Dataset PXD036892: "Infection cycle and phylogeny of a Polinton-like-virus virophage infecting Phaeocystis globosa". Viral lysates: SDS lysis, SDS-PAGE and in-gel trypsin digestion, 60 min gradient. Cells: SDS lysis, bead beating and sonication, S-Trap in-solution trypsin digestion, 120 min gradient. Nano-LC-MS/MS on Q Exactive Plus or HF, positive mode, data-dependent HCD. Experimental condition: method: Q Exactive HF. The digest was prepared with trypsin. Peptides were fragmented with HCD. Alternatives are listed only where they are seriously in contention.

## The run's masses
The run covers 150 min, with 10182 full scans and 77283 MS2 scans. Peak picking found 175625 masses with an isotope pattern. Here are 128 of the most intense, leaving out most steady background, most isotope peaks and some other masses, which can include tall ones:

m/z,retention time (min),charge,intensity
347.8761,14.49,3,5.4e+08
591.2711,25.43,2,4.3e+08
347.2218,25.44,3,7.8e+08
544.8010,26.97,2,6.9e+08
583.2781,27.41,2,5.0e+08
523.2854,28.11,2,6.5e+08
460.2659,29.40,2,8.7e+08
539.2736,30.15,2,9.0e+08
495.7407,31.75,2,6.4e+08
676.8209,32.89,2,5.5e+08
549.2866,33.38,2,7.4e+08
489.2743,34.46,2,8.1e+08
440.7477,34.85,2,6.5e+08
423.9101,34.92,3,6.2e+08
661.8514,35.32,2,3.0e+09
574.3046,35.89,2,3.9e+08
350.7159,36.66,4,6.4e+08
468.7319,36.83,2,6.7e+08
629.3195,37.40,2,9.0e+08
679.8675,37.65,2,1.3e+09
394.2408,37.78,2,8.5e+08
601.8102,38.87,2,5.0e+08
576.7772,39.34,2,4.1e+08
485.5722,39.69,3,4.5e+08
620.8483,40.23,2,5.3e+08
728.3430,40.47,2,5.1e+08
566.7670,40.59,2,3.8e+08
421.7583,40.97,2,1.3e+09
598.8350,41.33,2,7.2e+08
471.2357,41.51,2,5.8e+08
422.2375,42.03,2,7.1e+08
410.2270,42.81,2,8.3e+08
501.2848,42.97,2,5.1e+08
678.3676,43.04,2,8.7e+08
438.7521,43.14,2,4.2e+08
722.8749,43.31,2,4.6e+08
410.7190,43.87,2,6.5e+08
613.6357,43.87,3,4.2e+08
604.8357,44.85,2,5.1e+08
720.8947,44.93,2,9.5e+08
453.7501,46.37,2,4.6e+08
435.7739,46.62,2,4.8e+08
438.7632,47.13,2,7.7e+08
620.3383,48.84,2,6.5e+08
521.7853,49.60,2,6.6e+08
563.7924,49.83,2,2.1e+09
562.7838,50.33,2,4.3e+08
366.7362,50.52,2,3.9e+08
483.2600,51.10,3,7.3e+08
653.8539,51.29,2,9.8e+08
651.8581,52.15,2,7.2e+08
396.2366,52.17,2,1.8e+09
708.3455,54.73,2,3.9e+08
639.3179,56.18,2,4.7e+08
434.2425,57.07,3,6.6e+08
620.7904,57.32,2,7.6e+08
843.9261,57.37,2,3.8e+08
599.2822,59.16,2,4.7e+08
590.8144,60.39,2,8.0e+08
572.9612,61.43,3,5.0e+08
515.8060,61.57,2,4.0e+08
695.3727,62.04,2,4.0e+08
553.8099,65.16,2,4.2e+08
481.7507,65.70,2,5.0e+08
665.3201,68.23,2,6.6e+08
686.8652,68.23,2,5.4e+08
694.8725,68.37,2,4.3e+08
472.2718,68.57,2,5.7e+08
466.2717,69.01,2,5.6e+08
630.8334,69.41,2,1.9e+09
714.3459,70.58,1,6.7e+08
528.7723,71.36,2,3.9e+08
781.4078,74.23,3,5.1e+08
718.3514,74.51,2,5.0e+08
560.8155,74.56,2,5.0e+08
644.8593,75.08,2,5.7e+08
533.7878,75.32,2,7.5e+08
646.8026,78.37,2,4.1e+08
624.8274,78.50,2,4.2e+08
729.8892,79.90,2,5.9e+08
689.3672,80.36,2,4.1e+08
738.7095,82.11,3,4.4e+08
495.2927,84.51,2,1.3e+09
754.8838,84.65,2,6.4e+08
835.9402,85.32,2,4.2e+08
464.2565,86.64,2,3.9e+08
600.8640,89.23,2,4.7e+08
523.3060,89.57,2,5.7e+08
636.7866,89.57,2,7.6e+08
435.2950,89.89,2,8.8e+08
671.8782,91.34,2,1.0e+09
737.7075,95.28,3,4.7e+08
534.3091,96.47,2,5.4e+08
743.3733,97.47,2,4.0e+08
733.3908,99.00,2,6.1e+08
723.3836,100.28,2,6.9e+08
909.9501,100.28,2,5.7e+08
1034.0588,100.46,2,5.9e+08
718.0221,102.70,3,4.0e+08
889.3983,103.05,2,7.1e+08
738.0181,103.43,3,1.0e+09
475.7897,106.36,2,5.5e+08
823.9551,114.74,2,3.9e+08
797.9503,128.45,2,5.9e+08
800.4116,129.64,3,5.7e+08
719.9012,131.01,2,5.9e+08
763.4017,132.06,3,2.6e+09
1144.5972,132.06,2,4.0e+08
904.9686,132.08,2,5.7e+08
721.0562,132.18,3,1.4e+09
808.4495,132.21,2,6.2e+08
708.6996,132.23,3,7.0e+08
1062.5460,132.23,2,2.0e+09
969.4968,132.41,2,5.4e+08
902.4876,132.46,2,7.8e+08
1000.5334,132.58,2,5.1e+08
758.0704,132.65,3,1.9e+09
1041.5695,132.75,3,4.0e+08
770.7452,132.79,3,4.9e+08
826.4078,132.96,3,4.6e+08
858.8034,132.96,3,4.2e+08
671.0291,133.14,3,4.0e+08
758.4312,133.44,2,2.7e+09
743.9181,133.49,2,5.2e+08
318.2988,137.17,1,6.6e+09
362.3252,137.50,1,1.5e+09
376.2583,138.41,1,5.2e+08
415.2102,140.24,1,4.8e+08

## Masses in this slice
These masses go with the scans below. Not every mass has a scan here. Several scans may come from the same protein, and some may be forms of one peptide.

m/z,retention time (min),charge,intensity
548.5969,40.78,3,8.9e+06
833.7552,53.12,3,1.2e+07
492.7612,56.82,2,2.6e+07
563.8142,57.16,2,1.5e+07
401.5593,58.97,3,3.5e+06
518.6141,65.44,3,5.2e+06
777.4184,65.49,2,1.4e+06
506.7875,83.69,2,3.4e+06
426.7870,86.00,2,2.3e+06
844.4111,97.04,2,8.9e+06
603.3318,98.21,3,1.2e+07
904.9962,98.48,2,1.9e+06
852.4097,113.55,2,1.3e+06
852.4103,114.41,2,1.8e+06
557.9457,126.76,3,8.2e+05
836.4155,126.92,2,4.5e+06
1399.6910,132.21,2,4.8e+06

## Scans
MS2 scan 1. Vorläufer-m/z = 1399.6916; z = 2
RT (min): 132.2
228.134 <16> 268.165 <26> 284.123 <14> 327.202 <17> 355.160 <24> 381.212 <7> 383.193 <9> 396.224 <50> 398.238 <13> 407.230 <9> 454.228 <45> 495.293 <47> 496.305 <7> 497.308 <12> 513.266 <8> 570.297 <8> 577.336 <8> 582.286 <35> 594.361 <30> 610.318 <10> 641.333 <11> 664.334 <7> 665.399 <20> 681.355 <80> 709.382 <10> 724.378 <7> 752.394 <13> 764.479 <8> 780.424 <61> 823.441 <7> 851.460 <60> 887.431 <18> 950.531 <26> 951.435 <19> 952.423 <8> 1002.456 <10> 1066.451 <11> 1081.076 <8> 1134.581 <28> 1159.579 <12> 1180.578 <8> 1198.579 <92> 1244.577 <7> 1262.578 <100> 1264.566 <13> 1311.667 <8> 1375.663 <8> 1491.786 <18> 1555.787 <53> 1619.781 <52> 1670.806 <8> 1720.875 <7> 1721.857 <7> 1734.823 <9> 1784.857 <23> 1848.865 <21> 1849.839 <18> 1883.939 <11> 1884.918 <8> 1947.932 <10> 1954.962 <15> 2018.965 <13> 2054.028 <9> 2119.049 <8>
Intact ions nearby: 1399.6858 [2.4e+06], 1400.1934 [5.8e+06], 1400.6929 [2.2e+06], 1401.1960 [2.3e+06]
Marked peaks: 228.13 int. VQ, 268.17 int. PAV, 284.12 b3, 327.20 int. VQV, 355.16 b4, 383.19 int. DPAV, 396.22 int. PAVQ, 398.24 int. AVQV, 407.23 y3, 454.23 b5, 495.29 int. PAVQV, 570.30 y4, 577.34 y5-CH4SO, 582.29 b6, 594.36 int. PAVQVV, 641.33 y5, 664.33 b7-NH3, 681.36 b7, 780.42 b8, 851.46 b9, 887.43 y7-CH4SO, 950.53 b10, 951.44 y7, 1002.46 y8-CH4SO, 1066.45 y8, 1198.58 y10-CH4SO, 1244.58 y10-H2O, 1262.58 y10, 1311.67 y11-CH4SO, 1375.66 y11, 1555.79 y13-CH4SO, 1619.78 y13, 1670.81 y14-CH4SO, 1734.82 y14, 1784.86 y15-CH4SO, 1848.87 y15, 1947.93 y16, 1954.96 y17-CH4SO, 2018.97 y17, 2054.03 y18-CH4SO
What it could be: {"ADPAVQVVAVNDPFIPVDYM[+15.9949]AYM[+15.9949]LK": "very strong"}
Source protein: Glyceraldehyde-3-phosphate dehydrogenase (PANT1444_LOCUS2241, A0A7S0E1T7, Phaeocystis antarctica)

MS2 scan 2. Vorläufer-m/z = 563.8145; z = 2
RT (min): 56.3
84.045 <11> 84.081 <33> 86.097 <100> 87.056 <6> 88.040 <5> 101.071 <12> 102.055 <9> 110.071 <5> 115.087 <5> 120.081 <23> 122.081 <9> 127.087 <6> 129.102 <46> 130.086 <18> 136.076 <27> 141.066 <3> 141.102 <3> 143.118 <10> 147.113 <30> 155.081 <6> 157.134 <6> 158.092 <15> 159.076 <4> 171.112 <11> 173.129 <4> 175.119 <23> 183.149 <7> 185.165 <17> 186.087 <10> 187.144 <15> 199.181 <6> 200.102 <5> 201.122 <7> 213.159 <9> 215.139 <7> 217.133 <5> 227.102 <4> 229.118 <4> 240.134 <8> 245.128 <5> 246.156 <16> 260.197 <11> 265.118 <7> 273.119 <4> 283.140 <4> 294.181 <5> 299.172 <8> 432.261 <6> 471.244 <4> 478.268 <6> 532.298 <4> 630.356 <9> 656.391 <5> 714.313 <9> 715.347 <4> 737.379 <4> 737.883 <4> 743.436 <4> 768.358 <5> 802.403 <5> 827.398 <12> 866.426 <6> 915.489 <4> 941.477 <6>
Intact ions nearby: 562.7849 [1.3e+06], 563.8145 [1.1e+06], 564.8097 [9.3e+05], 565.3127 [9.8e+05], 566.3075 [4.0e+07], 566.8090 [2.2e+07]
Marked peaks: 84.05 immonium E-H2O, 86.10 immonium L/I, 101.07 a2, 102.06 immonium E, 158.09 y1-NH3, 175.12 y1, 283.14 b4, 630.36 y6, 743.44 y7
What it could be: {"AGPGTIAEAAIR": "strong"}
Source protein: monogalactosyldiacylglycerol synthase (PANT1444_LOCUS1247, A0A7S0HC90, Phaeocystis antarctica)

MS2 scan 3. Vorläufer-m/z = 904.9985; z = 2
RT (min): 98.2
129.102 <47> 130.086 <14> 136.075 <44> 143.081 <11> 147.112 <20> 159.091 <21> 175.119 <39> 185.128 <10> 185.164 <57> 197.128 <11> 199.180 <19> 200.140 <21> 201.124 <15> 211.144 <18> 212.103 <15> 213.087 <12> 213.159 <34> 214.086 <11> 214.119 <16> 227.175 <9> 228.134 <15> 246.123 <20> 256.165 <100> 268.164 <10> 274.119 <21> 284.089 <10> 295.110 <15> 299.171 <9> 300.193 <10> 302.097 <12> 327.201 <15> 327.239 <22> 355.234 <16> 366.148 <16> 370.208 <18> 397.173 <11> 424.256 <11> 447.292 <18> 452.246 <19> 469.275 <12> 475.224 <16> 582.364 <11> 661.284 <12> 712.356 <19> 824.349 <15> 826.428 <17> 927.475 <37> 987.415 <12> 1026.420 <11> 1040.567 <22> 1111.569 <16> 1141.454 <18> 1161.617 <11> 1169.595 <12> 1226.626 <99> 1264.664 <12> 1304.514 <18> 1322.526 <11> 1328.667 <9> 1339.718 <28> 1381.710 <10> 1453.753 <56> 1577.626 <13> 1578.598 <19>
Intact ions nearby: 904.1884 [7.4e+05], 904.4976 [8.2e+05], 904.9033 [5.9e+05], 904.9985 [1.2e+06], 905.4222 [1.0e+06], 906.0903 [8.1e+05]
Marked peaks: 129.10 y1-H2O, 130.09 y1-NH3, 136.08 immonium Y, 143.08 b2, 147.11 y1, 185.13 int. AL, 185.16 int. LV-CO, 200.14 int. AK, 213.16 int. LV, 214.12 int. VN, 228.13 int. NL, 256.17 b3, 327.20 int. LVN, 327.24 a4, 355.23 b4, 447.29 y4, 452.25 b5-NH3, 469.28 b5, 582.36 b6, 826.43 y7, 927.48 y8, 1040.57 y9, 1169.60 y10, 1226.63 y11, 1339.72 y12, 1453.75 y13
What it could be: {"AALVNLGELTTYDTAKK with an M+1 precursor": "very strong"}
Source protein: Mitochondrial carrier protein (PANT1444_LOCUS5938, A0A7S0EB55, Phaeocystis antarctica)

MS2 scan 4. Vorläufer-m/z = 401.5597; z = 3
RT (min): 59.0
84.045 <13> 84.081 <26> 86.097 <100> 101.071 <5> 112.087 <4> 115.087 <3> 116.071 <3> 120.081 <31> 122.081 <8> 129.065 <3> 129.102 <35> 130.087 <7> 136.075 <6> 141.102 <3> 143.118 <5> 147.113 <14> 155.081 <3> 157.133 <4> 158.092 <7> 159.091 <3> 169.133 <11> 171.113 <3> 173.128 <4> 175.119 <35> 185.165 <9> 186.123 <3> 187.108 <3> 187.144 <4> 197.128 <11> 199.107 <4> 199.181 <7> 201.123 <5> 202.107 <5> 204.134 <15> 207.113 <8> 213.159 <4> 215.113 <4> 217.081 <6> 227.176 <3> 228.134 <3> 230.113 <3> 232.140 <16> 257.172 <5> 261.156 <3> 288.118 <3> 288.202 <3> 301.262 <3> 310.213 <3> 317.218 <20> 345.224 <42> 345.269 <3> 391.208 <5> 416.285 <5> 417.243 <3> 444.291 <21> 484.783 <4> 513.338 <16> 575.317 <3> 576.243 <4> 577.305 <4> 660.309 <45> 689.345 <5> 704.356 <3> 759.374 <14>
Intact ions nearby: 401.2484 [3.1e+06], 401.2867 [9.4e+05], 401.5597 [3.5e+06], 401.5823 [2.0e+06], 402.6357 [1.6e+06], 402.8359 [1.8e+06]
Marked peaks: 86.10 immonium L/I, 112.09 immonium R-NH3, 120.08 immonium F, 143.12 int. LG-CO, 155.08 int. PG, 158.09 y1-NH3, 171.11 int. LG, 175.12 y1, 185.17 int. VL-CO, 207.11 a2, 213.16 int. VL, 215.11 y2-NH3, 232.14 y2, 345.22 y3, 391.21 b3, 444.29 y4, 484.78 y9^2, 660.31 b6, 759.37 b7
What it could be: {"SFRPGDVVLGR": "very strong"}
Source protein: Exosome complex component CSL4 C-terminal domain-containing protein (PANT1444_LOCUS92, A0A7S0DUK2, Phaeocystis antarctica)

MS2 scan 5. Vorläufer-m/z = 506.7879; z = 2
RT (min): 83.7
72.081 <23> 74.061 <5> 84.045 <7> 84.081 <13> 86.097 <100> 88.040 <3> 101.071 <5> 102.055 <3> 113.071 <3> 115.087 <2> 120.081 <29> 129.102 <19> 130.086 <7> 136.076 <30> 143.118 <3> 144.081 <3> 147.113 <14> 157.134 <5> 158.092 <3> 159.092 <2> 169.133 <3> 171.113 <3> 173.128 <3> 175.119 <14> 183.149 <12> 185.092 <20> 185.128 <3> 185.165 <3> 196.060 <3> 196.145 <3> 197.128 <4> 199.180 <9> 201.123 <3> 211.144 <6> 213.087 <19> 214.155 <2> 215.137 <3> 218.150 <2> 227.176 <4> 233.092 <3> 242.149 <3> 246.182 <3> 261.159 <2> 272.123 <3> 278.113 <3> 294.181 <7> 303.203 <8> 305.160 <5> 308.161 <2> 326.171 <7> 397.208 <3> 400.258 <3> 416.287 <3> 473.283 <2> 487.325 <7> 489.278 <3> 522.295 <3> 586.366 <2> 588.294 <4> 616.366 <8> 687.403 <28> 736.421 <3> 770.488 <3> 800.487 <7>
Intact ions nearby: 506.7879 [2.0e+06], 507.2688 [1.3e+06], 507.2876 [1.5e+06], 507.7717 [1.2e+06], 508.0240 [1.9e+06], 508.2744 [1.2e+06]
Marked peaks: nothing assigned
What it could be: unidentified

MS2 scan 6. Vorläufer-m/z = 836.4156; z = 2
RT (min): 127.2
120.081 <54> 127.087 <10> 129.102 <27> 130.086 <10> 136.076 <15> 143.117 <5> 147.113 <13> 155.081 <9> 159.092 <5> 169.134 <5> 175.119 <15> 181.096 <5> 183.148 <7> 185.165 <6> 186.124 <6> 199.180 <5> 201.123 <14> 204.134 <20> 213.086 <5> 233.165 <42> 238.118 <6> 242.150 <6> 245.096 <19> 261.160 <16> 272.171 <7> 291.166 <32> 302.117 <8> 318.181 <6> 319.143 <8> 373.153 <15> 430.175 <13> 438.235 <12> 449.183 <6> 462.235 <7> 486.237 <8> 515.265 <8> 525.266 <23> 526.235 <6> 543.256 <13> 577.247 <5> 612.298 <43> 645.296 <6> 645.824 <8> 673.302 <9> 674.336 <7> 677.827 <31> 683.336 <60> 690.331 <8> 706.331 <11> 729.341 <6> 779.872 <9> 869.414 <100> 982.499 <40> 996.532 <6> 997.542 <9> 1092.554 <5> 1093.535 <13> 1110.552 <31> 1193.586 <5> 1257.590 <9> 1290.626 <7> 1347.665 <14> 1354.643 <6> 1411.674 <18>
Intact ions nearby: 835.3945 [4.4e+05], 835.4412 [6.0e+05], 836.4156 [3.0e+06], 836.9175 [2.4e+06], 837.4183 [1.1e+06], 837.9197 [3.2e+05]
Marked peaks: 120.08 immonium F, 127.09 int. GP-CO, 129.10 y1-H2O, 130.09 y1-NH3, 147.11 y1, 155.08 int. GP, 159.09 immonium W, 186.12 y2-H2O, 204.13 y2, 233.17 a2, 242.15 int. QL, 245.10 int. PM[+15.9949], 261.16 b2, 291.17 y3, 302.12 int. GPM[+15.9949], 318.18 b3, 373.15 int. PM[+15.9949]Q, 430.18 int. GPM[+15.9949]Q, 438.24 y4, 449.18 int. FGPM[+15.9949], 486.24 int. PM[+15.9949]QL, 525.27 y5, 612.30 y6, 645.82 y12-CH4SO^2, 673.30 b6-NH3, 674.34 y13-CH4SO^2, 677.83 y12^2, 683.34 y7, 690.33 b6, 706.33 y13^2, 779.87 y14^2, 869.41 y8, 982.50 y9, 996.53 b9-CH4SO, 1092.55 y10-H2O, 1093.54 y10-NH3, 1110.55 y10, 1193.59 y11-CH4SO, 1257.59 y11, 1347.67 y13-CH4SO, 1354.64 y12, 1411.67 y13
What it could be: {"IFGPM[+15.9949]QLWASSFSGK": "very strong"}
Source protein: Uncharacterized protein (PCOR1465_LOCUS1586, A0A7S1N0M7, Phaeocystis cordata)

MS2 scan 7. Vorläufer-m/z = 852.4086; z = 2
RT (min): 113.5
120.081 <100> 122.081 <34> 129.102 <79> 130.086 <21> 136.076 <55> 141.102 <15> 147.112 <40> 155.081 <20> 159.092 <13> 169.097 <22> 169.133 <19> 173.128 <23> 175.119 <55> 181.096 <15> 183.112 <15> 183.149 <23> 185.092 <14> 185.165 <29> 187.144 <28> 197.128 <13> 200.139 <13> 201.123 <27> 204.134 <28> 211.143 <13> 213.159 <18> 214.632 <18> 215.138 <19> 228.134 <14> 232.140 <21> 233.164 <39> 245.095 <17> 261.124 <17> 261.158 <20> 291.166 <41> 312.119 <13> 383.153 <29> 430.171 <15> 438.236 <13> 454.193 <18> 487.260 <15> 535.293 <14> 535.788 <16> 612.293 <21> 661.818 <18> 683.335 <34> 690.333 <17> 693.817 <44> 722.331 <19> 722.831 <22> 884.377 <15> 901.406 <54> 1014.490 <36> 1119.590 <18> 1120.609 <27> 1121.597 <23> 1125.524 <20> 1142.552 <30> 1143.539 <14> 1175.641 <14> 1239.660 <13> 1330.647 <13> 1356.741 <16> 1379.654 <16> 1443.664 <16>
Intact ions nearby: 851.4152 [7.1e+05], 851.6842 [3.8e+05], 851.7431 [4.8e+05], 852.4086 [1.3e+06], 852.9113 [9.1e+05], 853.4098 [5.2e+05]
Against scan 6, this peptide measures about 31.99 Da heavier. Shared peaks include that scan's b2, b6, y1, y2, y3, y4, y6 and y7. Moved by the same mass, divided by the ion's charge: scan 6's y8 to 901.41, y9 to 1014.49, y10 to 1142.55, y12^2 to 693.82, y13 to 1443.66.
Marked peaks: 120.08 immonium F, 129.10 y1-H2O, 130.09 y1-NH3, 147.11 y1, 159.09 immonium W, 204.13 y2, 233.16 a2, 261.16 b2, 291.17 y3, 438.24 y4, 612.29 y6, 661.82 y12-CH4SO^2, 683.34 y7, 690.33 b6, 693.82 y12^2, 722.33 y13^2, 722.83 y13^2 M+1, 884.38 y8-NH3, 901.41 y8, 1014.49 y9, 1125.52 y10-NH3, 1142.55 y10, 1379.65 y13-CH4SO, 1443.66 y13
What it could be: {"IFGPM[+15.9949]QLW[+31.9898]ASSFSGK": "strong", "IFGP[+15.9949]MQLW[+31.9898]ASSFSGK": "very weak"}
Source protein: Uncharacterized protein (PCOR1465_LOCUS1586, A0A7S1N0M7, Phaeocystis cordata)

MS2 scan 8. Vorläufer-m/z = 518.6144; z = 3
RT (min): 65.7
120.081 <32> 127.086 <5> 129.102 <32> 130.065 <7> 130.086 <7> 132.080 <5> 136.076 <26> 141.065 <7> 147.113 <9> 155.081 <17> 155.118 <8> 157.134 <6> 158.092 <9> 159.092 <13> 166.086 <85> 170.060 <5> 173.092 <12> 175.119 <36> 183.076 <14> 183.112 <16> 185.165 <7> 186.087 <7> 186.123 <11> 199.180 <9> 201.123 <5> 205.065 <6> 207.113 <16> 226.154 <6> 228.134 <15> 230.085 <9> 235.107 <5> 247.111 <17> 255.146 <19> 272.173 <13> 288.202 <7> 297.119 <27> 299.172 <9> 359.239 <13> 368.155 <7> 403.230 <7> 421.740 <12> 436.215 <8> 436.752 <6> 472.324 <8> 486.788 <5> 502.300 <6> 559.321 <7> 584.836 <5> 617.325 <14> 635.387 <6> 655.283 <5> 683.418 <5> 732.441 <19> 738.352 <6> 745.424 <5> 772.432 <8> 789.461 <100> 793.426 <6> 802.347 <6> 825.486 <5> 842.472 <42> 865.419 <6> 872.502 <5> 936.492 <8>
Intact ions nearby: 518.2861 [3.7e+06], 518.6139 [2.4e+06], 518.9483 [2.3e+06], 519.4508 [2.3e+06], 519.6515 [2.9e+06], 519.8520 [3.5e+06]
Marked peaks: 158.09 y1-NH3, 173.09 a2, 175.12 y1, 183.08 b2-H2O, 297.12 b3-H2O, 299.17 int. NAL, 368.16 b4-H2O, 403.23 y3, 421.74 y7^2, 502.30 y4, 584.84 y10^2, 617.33 y5, 745.42 y6, 842.47 y7
What it could be: {"EANALNVPKDVIDR": "very strong"}
Source protein: Transcriptional regulator TACO1-like protein (PANT1444_LOCUS9648, A0A7S0HHA4, Phaeocystis antarctica)

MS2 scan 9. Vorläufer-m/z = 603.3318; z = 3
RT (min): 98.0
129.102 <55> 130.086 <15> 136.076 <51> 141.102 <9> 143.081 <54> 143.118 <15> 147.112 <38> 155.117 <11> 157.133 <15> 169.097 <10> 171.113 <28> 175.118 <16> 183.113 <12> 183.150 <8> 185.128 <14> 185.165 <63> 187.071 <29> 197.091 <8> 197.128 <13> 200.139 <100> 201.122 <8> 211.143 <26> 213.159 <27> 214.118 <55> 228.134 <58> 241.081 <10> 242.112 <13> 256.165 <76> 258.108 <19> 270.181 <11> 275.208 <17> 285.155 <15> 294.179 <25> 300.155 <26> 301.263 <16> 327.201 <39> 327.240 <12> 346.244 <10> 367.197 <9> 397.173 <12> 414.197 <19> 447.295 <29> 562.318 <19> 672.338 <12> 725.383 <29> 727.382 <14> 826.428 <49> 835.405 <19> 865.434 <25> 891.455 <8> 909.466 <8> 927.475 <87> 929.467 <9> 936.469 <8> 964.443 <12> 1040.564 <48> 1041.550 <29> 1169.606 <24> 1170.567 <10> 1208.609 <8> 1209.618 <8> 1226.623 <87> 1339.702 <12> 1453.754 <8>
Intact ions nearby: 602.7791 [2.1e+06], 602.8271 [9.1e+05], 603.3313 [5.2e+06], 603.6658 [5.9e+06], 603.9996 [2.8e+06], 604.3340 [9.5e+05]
Marked peaks: 129.10 y1-H2O, 130.09 y1-NH3, 136.08 immonium Y, 143.08 b2, 143.12 int. LG-CO, 147.11 y1, 157.13 int. AL-CO, 171.11 int. LG, 185.13 int. AL, 185.17 int. LV-CO, 187.07 int. GE, 200.14 int. AK, 213.16 int. LV, 214.12 int. VN, 228.13 int. NL, 256.17 b3, 275.21 y2, 285.16 int. NLG, 300.16 int. LGE, 327.20 int. LVN, 346.24 y3, 414.20 int. NLGE, 447.30 y4, 562.32 y5, 725.38 y6, 727.38 y13^2, 826.43 y7, 909.47 y8-H2O, 927.48 y8, 1040.56 y9, 1169.61 y10, 1208.61 y11-H2O, 1209.62 y11-H2O M+1, 1226.62 y11, 1339.70 y12, 1453.75 y13
What it could be: {"AALVNLGELTTYDTAKK": "very strong"}
Source protein: Mitochondrial carrier protein (PANT1444_LOCUS5938, A0A7S0EB55, Phaeocystis antarctica)

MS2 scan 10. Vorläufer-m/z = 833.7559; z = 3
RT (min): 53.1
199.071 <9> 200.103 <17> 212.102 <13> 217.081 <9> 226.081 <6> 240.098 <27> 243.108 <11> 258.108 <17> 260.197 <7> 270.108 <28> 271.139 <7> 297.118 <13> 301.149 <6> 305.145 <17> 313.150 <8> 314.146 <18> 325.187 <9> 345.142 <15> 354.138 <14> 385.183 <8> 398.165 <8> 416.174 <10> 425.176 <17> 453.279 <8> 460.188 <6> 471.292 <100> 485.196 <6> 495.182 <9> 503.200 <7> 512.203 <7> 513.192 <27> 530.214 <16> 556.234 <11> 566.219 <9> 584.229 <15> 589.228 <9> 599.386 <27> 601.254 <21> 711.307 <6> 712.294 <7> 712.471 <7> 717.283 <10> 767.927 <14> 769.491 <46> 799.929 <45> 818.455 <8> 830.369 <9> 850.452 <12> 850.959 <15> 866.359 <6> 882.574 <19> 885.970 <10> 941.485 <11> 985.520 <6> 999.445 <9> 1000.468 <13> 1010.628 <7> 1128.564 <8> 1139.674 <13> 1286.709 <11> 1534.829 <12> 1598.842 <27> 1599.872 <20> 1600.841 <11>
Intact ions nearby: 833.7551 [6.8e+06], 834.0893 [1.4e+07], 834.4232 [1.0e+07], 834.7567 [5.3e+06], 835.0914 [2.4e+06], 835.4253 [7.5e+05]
Marked peaks: 199.07 int. SE-H2O, 200.10 int. AQ, 212.10 int. PN, 217.08 int. SE, 240.10 int. EQ-H2O, 243.11 int. QN, 258.11 int. EQ, 270.11 b3-H2O, 271.14 int. AQA, 301.15 int. QAT, 313.15 int. PSQ, 314.15 int. QNA, 325.19 int. LPN, 345.14 int. SEQ, 385.18 int. NAQA, 398.17 b4-H2O, 416.17 b4, 453.28 int. LPNK, 512.20 b5-H2O, 513.19 b5-NH3, 530.21 b5, 584.23 b6-NH3, 589.23 int. PSQM[+15.9949]E, 599.39 y5, 601.25 b6, 711.31 b7-H2O, 712.29 b7-NH3, 712.47 y6, 717.28 int. PSQM[+15.9949]EQ, 767.93 y14-CH4SO^2, 769.49 y7, 799.93 y14^2, 818.46 y15-CH4SO^2, 850.45 y15^2, 850.96 y15^2 M+1, 882.57 y8, 885.97 y16^2, 941.49 y17-NH3^2, 985.52 y18^2, 1010.63 y9, 1139.67 y10, 1286.71 y11, 1598.84 y14
What it could be: {"ASEQNAQATPSQM[+15.9949]EQLGLLPNKK": "very strong"}
Source protein: monogalactosyldiacylglycerol synthase (PANT1444_LOCUS1247, A0A7S0HC90, Phaeocystis antarctica)

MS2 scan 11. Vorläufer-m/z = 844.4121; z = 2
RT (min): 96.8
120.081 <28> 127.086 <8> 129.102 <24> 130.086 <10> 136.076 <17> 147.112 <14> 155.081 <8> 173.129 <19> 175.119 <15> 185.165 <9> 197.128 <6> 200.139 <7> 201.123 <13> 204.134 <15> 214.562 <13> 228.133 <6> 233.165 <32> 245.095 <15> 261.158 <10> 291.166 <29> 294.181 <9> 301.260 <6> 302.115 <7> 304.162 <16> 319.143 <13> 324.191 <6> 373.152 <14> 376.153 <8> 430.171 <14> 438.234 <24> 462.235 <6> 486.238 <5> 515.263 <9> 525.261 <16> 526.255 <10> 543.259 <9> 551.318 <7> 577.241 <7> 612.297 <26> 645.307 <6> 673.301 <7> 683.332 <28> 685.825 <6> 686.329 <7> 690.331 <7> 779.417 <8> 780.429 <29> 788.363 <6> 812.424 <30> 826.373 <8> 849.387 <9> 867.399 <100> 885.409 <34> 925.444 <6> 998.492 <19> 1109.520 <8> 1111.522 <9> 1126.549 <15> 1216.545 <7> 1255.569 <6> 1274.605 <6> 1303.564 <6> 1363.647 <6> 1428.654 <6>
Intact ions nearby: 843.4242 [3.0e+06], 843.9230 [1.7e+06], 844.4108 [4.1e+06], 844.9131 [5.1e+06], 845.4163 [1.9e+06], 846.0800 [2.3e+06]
Compared with scan 6, this peptide measures about 15.99 Da heavier. The peaks in common include scan 6's b6, y1, y2, y3, y4, y5, y6 and y7. Moved by the same mass, divided by the ion's charge: scan 6's y8 to 885.41, y9 to 998.49, y10 to 1126.55, y12^2 to 685.83.
Marked peaks: 120.08 immonium F, 127.09 int. GP-CO, 129.10 y1-H2O, 130.09 y1-NH3, 147.11 y1, 155.08 int. GP, 204.13 y2, 233.17 a2, 245.10 int. PM[+15.9949], 261.16 b2, 291.17 y3, 302.12 int. GPM[+15.9949], 373.15 int. PM[+15.9949]Q, 438.23 y4, 486.24 int. PM[+15.9949]QL, 515.26 int. QLW[+15.9949]A, 525.26 y5, 612.30 y6, 673.30 b6-NH3, 683.33 y7, 685.83 y12^2, 686.33 y12^2 M+1, 690.33 b6, 867.40 y8-H2O, 885.41 y8, 998.49 y9, 1109.52 y10-NH3, 1126.55 y10, 1255.57 y11-H2O
What it could be: {"IFGPM[+15.9949]QLW[+15.9949]ASSFSGK": "moderate", "IFGP[+15.9949]MQLW[+15.9949]ASSFSGK": "very weak"}
Source protein: Uncharacterized protein (PCOR1465_LOCUS1586, A0A7S1N0M7, Phaeocystis cordata)

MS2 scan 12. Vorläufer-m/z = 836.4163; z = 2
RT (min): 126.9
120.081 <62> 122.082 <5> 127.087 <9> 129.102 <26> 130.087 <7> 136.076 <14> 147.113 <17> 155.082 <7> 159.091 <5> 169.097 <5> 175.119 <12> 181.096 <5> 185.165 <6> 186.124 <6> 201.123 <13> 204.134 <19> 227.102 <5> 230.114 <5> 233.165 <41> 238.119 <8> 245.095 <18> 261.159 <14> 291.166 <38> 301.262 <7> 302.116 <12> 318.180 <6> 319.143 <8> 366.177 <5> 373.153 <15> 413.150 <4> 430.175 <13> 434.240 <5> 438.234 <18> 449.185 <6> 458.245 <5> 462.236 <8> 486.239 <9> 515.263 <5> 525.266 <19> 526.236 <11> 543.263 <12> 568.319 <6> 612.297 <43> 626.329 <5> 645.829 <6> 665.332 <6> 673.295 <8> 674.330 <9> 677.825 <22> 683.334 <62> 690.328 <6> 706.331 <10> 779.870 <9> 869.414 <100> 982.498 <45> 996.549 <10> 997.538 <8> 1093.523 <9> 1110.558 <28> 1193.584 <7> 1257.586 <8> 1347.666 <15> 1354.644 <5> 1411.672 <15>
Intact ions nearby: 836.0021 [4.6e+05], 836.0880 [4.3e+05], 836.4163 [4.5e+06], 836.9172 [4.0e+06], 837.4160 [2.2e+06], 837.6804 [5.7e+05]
The same precursor as scan 6 and at about the same time. The peaks in common include scan 6's y9, y10, y11, y12, y12^2, y13, y13^2 and y14^2.
Marked peaks: 120.08 immonium F, 127.09 int. GP-CO, 129.10 y1-H2O, 130.09 y1-NH3, 147.11 y1, 155.08 int. GP, 159.09 immonium W, 186.12 y2-H2O, 204.13 y2, 233.17 a2, 245.10 int. PM[+15.9949], 261.16 b2, 291.17 y3, 302.12 int. GPM[+15.9949], 318.18 b3, 373.15 int. PM[+15.9949]Q, 430.18 int. GPM[+15.9949]Q, 438.23 y4, 449.19 int. FGPM[+15.9949], 486.24 int. PM[+15.9949]QL, 525.27 y5, 612.30 y6, 626.33 b6-CH4SO, 645.83 y12-CH4SO^2, 673.30 b6-NH3, 677.83 y12^2, 683.33 y7, 690.33 b6, 706.33 y13^2, 779.87 y14^2, 869.41 y8, 982.50 y9, 1093.52 y10-NH3, 1110.56 y10, 1257.59 y11, 1347.67 y13-CH4SO, 1354.64 y12, 1411.67 y13
What it could be: {"IFGPM[+15.9949]QLWASSFSGK": "very strong"}
Source protein: Uncharacterized protein (PCOR1465_LOCUS1586, A0A7S1N0M7, Phaeocystis cordata)

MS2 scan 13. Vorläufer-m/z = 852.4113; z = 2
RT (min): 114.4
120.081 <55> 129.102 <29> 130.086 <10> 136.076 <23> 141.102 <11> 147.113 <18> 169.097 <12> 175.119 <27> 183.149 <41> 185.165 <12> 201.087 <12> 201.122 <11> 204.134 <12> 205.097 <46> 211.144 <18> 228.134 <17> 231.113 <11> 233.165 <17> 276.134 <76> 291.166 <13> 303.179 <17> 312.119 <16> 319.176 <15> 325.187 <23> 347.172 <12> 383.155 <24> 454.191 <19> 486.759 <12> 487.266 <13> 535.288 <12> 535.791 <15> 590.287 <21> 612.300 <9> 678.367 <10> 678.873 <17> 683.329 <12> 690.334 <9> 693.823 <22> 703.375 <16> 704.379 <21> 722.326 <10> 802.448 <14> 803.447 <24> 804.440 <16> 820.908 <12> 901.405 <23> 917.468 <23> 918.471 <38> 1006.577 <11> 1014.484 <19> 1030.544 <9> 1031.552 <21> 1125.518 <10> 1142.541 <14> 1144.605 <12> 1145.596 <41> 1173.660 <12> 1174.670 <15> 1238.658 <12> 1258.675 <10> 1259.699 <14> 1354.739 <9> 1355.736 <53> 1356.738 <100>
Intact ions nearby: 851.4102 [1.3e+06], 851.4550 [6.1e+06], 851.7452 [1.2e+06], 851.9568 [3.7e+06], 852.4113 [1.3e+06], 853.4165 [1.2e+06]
Same precursor as scan 7. Shared peaks include scan 7's y3, y6, y7, y8, y9, y10, y12^2 and y13^2.
Marked peaks: 120.08 immonium F, 129.10 y1-H2O, 130.09 y1-NH3, 147.11 y1, 204.13 y2, 233.17 a2, 291.17 y3, 612.30 y6, 683.33 y7, 690.33 b6, 693.82 y12^2, 722.33 y13^2, 901.41 y8, 1014.48 y9, 1125.52 y10-NH3, 1142.54 y10
What it could be: {"IFGPM[+15.9949]QLW[+31.9898]ASSFSGK": "strong"}
Source protein: Uncharacterized protein (PCOR1465_LOCUS1586, A0A7S1N0M7, Phaeocystis cordata)

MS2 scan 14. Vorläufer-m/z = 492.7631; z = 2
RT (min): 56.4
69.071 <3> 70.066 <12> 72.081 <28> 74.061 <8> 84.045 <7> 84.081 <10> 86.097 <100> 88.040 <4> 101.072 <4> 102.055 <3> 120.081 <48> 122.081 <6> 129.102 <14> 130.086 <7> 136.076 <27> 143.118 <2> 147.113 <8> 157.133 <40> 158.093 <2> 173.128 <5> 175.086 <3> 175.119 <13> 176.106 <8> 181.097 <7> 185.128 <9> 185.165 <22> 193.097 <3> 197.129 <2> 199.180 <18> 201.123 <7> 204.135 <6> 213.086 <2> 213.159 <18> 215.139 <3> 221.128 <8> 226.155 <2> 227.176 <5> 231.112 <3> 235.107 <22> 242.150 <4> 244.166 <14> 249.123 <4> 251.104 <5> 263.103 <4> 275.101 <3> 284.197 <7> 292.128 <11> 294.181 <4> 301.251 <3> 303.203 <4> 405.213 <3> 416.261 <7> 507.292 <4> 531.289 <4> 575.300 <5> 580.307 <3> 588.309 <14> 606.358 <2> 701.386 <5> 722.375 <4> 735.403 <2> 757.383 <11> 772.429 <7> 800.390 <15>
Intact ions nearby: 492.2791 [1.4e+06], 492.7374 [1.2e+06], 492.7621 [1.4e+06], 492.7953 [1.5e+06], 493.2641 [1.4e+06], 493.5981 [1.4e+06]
Marked peaks: 84.05 immonium E-H2O, 86.10 immonium L/I, 102.06 immonium E, 136.08 immonium Y, 157.13 a2, 158.09 y1-NH3, 175.12 y1, 185.13 b2, 242.15 b3, 405.21 b4, 580.31 y4, 800.39 y6
What it could be: {"AIGYEYIR": "strong"}
Source protein: Mitochondrial carrier protein (PANT1444_LOCUS5938, A0A7S0EB55, Phaeocystis antarctica)

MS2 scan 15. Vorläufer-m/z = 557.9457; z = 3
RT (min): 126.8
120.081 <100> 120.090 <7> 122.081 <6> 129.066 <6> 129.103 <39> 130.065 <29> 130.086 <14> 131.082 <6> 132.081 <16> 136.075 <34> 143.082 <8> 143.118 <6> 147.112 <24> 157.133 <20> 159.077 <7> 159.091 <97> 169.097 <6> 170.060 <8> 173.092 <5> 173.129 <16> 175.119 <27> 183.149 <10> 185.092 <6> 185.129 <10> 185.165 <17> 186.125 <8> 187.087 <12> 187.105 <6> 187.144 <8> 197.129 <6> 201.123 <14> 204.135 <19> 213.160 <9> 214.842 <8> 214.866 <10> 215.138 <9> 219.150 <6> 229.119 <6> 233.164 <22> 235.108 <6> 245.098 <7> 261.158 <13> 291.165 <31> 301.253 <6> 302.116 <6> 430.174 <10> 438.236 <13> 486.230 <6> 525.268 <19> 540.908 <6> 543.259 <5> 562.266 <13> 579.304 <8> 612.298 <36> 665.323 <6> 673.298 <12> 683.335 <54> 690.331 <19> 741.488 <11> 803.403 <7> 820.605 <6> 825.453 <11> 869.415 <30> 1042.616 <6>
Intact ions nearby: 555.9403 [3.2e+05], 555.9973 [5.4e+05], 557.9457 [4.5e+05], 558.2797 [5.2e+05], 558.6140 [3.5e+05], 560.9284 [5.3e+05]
Same neutral mass as scan 6, at another charge and at about the same time. Recurring here: scan 6's y1, y2, y3, y4, y5, y6, y7 and y8.
Marked peaks: 120.08 immonium F, 129.10 y1-H2O, 130.09 y1-NH3, 131.08 int. AS-CO, 147.11 y1, 159.08 int. AS, 159.09 immonium W, 186.13 y2-H2O, 187.11 y2-NH3, 204.14 y2, 233.16 a2, 235.11 int. SF, 261.16 b2, 291.17 y3, 302.12 int. GPM[+15.9949], 430.17 int. GPM[+15.9949]Q, 438.24 y4, 525.27 y5, 562.27 b5, 612.30 y6, 665.32 y7-H2O, 673.30 b6-NH3, 683.34 y7, 690.33 b6, 803.40 b7, 869.42 y8
What it could be: {"IFGPM[+15.9949]QLWASSFSGK": "very strong"}
Source protein: Uncharacterized protein (PCOR1465_LOCUS1586, A0A7S1N0M7, Phaeocystis cordata)

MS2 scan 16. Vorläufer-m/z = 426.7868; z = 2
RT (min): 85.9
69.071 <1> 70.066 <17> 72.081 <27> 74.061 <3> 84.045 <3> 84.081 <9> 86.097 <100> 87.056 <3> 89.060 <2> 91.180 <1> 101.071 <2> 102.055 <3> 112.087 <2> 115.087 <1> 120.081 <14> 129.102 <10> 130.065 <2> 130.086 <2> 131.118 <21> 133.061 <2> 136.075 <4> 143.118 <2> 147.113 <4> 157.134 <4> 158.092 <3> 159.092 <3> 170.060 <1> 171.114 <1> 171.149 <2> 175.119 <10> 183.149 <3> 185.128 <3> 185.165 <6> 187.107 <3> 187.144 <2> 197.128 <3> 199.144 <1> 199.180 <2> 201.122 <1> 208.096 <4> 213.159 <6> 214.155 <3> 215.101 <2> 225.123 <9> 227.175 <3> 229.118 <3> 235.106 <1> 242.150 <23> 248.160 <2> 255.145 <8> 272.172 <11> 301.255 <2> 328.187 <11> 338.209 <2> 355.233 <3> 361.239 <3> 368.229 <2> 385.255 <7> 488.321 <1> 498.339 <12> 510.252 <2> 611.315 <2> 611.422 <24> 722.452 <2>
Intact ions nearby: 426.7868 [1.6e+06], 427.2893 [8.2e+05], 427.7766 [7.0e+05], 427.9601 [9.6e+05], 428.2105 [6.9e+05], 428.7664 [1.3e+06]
Marked peaks: 70.07 immonium P, 84.05 immonium Q-NH3, 86.10 immonium L/I, 101.07 immonium Q, 112.09 immonium R-NH3, 158.09 y1-NH3, 175.12 y1, 199.18 int. LL-CO, 214.16 a2, 225.12 b2-NH3, 227.18 int. LL, 242.15 b2, 255.15 y2-NH3, 272.17 y2, 338.21 b3-NH3, 355.23 b3, 368.23 y3-NH3, 385.26 y3, 498.34 y4, 611.42 y5, 722.45 y6-NH3
What it could be: {"LQLLLPR": "moderate"}
Source protein: Amidase domain-containing protein (PANT1444_LOCUS21593, A0A7S0I608, Phaeocystis antarctica), if the peptide is right

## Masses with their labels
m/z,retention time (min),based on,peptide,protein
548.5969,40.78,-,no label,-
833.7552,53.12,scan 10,ASEQNAQATPSQM[+15.9949]EQLGLLPNKK,monogalactosyldiacylglycerol synthase (A0A7S0HC90)
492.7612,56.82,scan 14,AIGYEYIR,Mitochondrial carrier protein (A0A7S0EB55)
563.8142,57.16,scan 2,AGPGTIAEAAIR,monogalactosyldiacylglycerol synthase (A0A7S0HC90)
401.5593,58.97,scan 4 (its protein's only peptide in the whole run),SFRPGDVVLGR,Exosome complex component CSL4 C-terminal domain-containing protein (A0A7S0DUK2) (rests on one peptide)
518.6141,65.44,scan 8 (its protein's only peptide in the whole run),EANALNVPKDVIDR,Transcriptional regulator TACO1-like protein (A0A7S0HHA4) (rests on one peptide)
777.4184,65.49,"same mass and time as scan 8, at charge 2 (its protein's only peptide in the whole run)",EANALNVPKDVIDR,Transcriptional regulator TACO1-like protein (A0A7S0HHA4) (rests on one peptide)
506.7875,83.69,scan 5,no label,-
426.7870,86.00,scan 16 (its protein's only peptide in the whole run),LQLLLPR (uncertain),"Amidase domain-containing protein (A0A7S0I608), if the peptide is right (rests on one peptide)"
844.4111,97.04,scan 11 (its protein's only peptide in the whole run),IFGPM[+15.9949]QLW[+15.9949]ASSFSGK (site uncertain),Uncharacterized protein (A0A7S1N0M7) (rests on one peptide)
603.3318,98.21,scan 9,AALVNLGELTTYDTAKK,Mitochondrial carrier protein (A0A7S0EB55)
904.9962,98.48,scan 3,AALVNLGELTTYDTAKK with an M+1 precursor,Mitochondrial carrier protein (A0A7S0EB55)
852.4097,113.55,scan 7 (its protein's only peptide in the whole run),IFGPM[+15.9949]QLW[+31.9898]ASSFSGK (site uncertain),Uncharacterized protein (A0A7S1N0M7) (rests on one peptide)
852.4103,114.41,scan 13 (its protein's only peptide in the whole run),IFGPM[+15.9949]QLW[+31.9898]ASSFSGK,Uncharacterized protein (A0A7S1N0M7) (rests on one peptide)
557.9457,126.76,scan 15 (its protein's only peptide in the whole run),IFGPM[+15.9949]QLWASSFSGK,Uncharacterized protein (A0A7S1N0M7) (rests on one peptide)
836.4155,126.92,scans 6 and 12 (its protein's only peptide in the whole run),IFGPM[+15.9949]QLWASSFSGK,Uncharacterized protein (A0A7S1N0M7) (rests on one peptide)
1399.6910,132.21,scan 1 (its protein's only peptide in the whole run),ADPAVQVVAVNDPFIPVDYM[+15.9949]AYM[+15.9949]LK,Glyceraldehyde-3-phosphate dehydrogenase (A0A7S0E1T7) (rests on one peptide)

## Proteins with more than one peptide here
- Scans 2 and 10: 2 peptides of monogalactosyldiacylglycerol synthase (PANT1444_LOCUS1247, A0A7S0HC90, Phaeocystis antarctica). These scans cover residues 81-103 and 185-196 of its 277 residues.
- Scans 3, 9 and 14: 2 peptides of Mitochondrial carrier protein (PANT1444_LOCUS5938, A0A7S0EB55, Phaeocystis antarctica). These scans cover residues 95-102 and 191-207 of its 312 residues.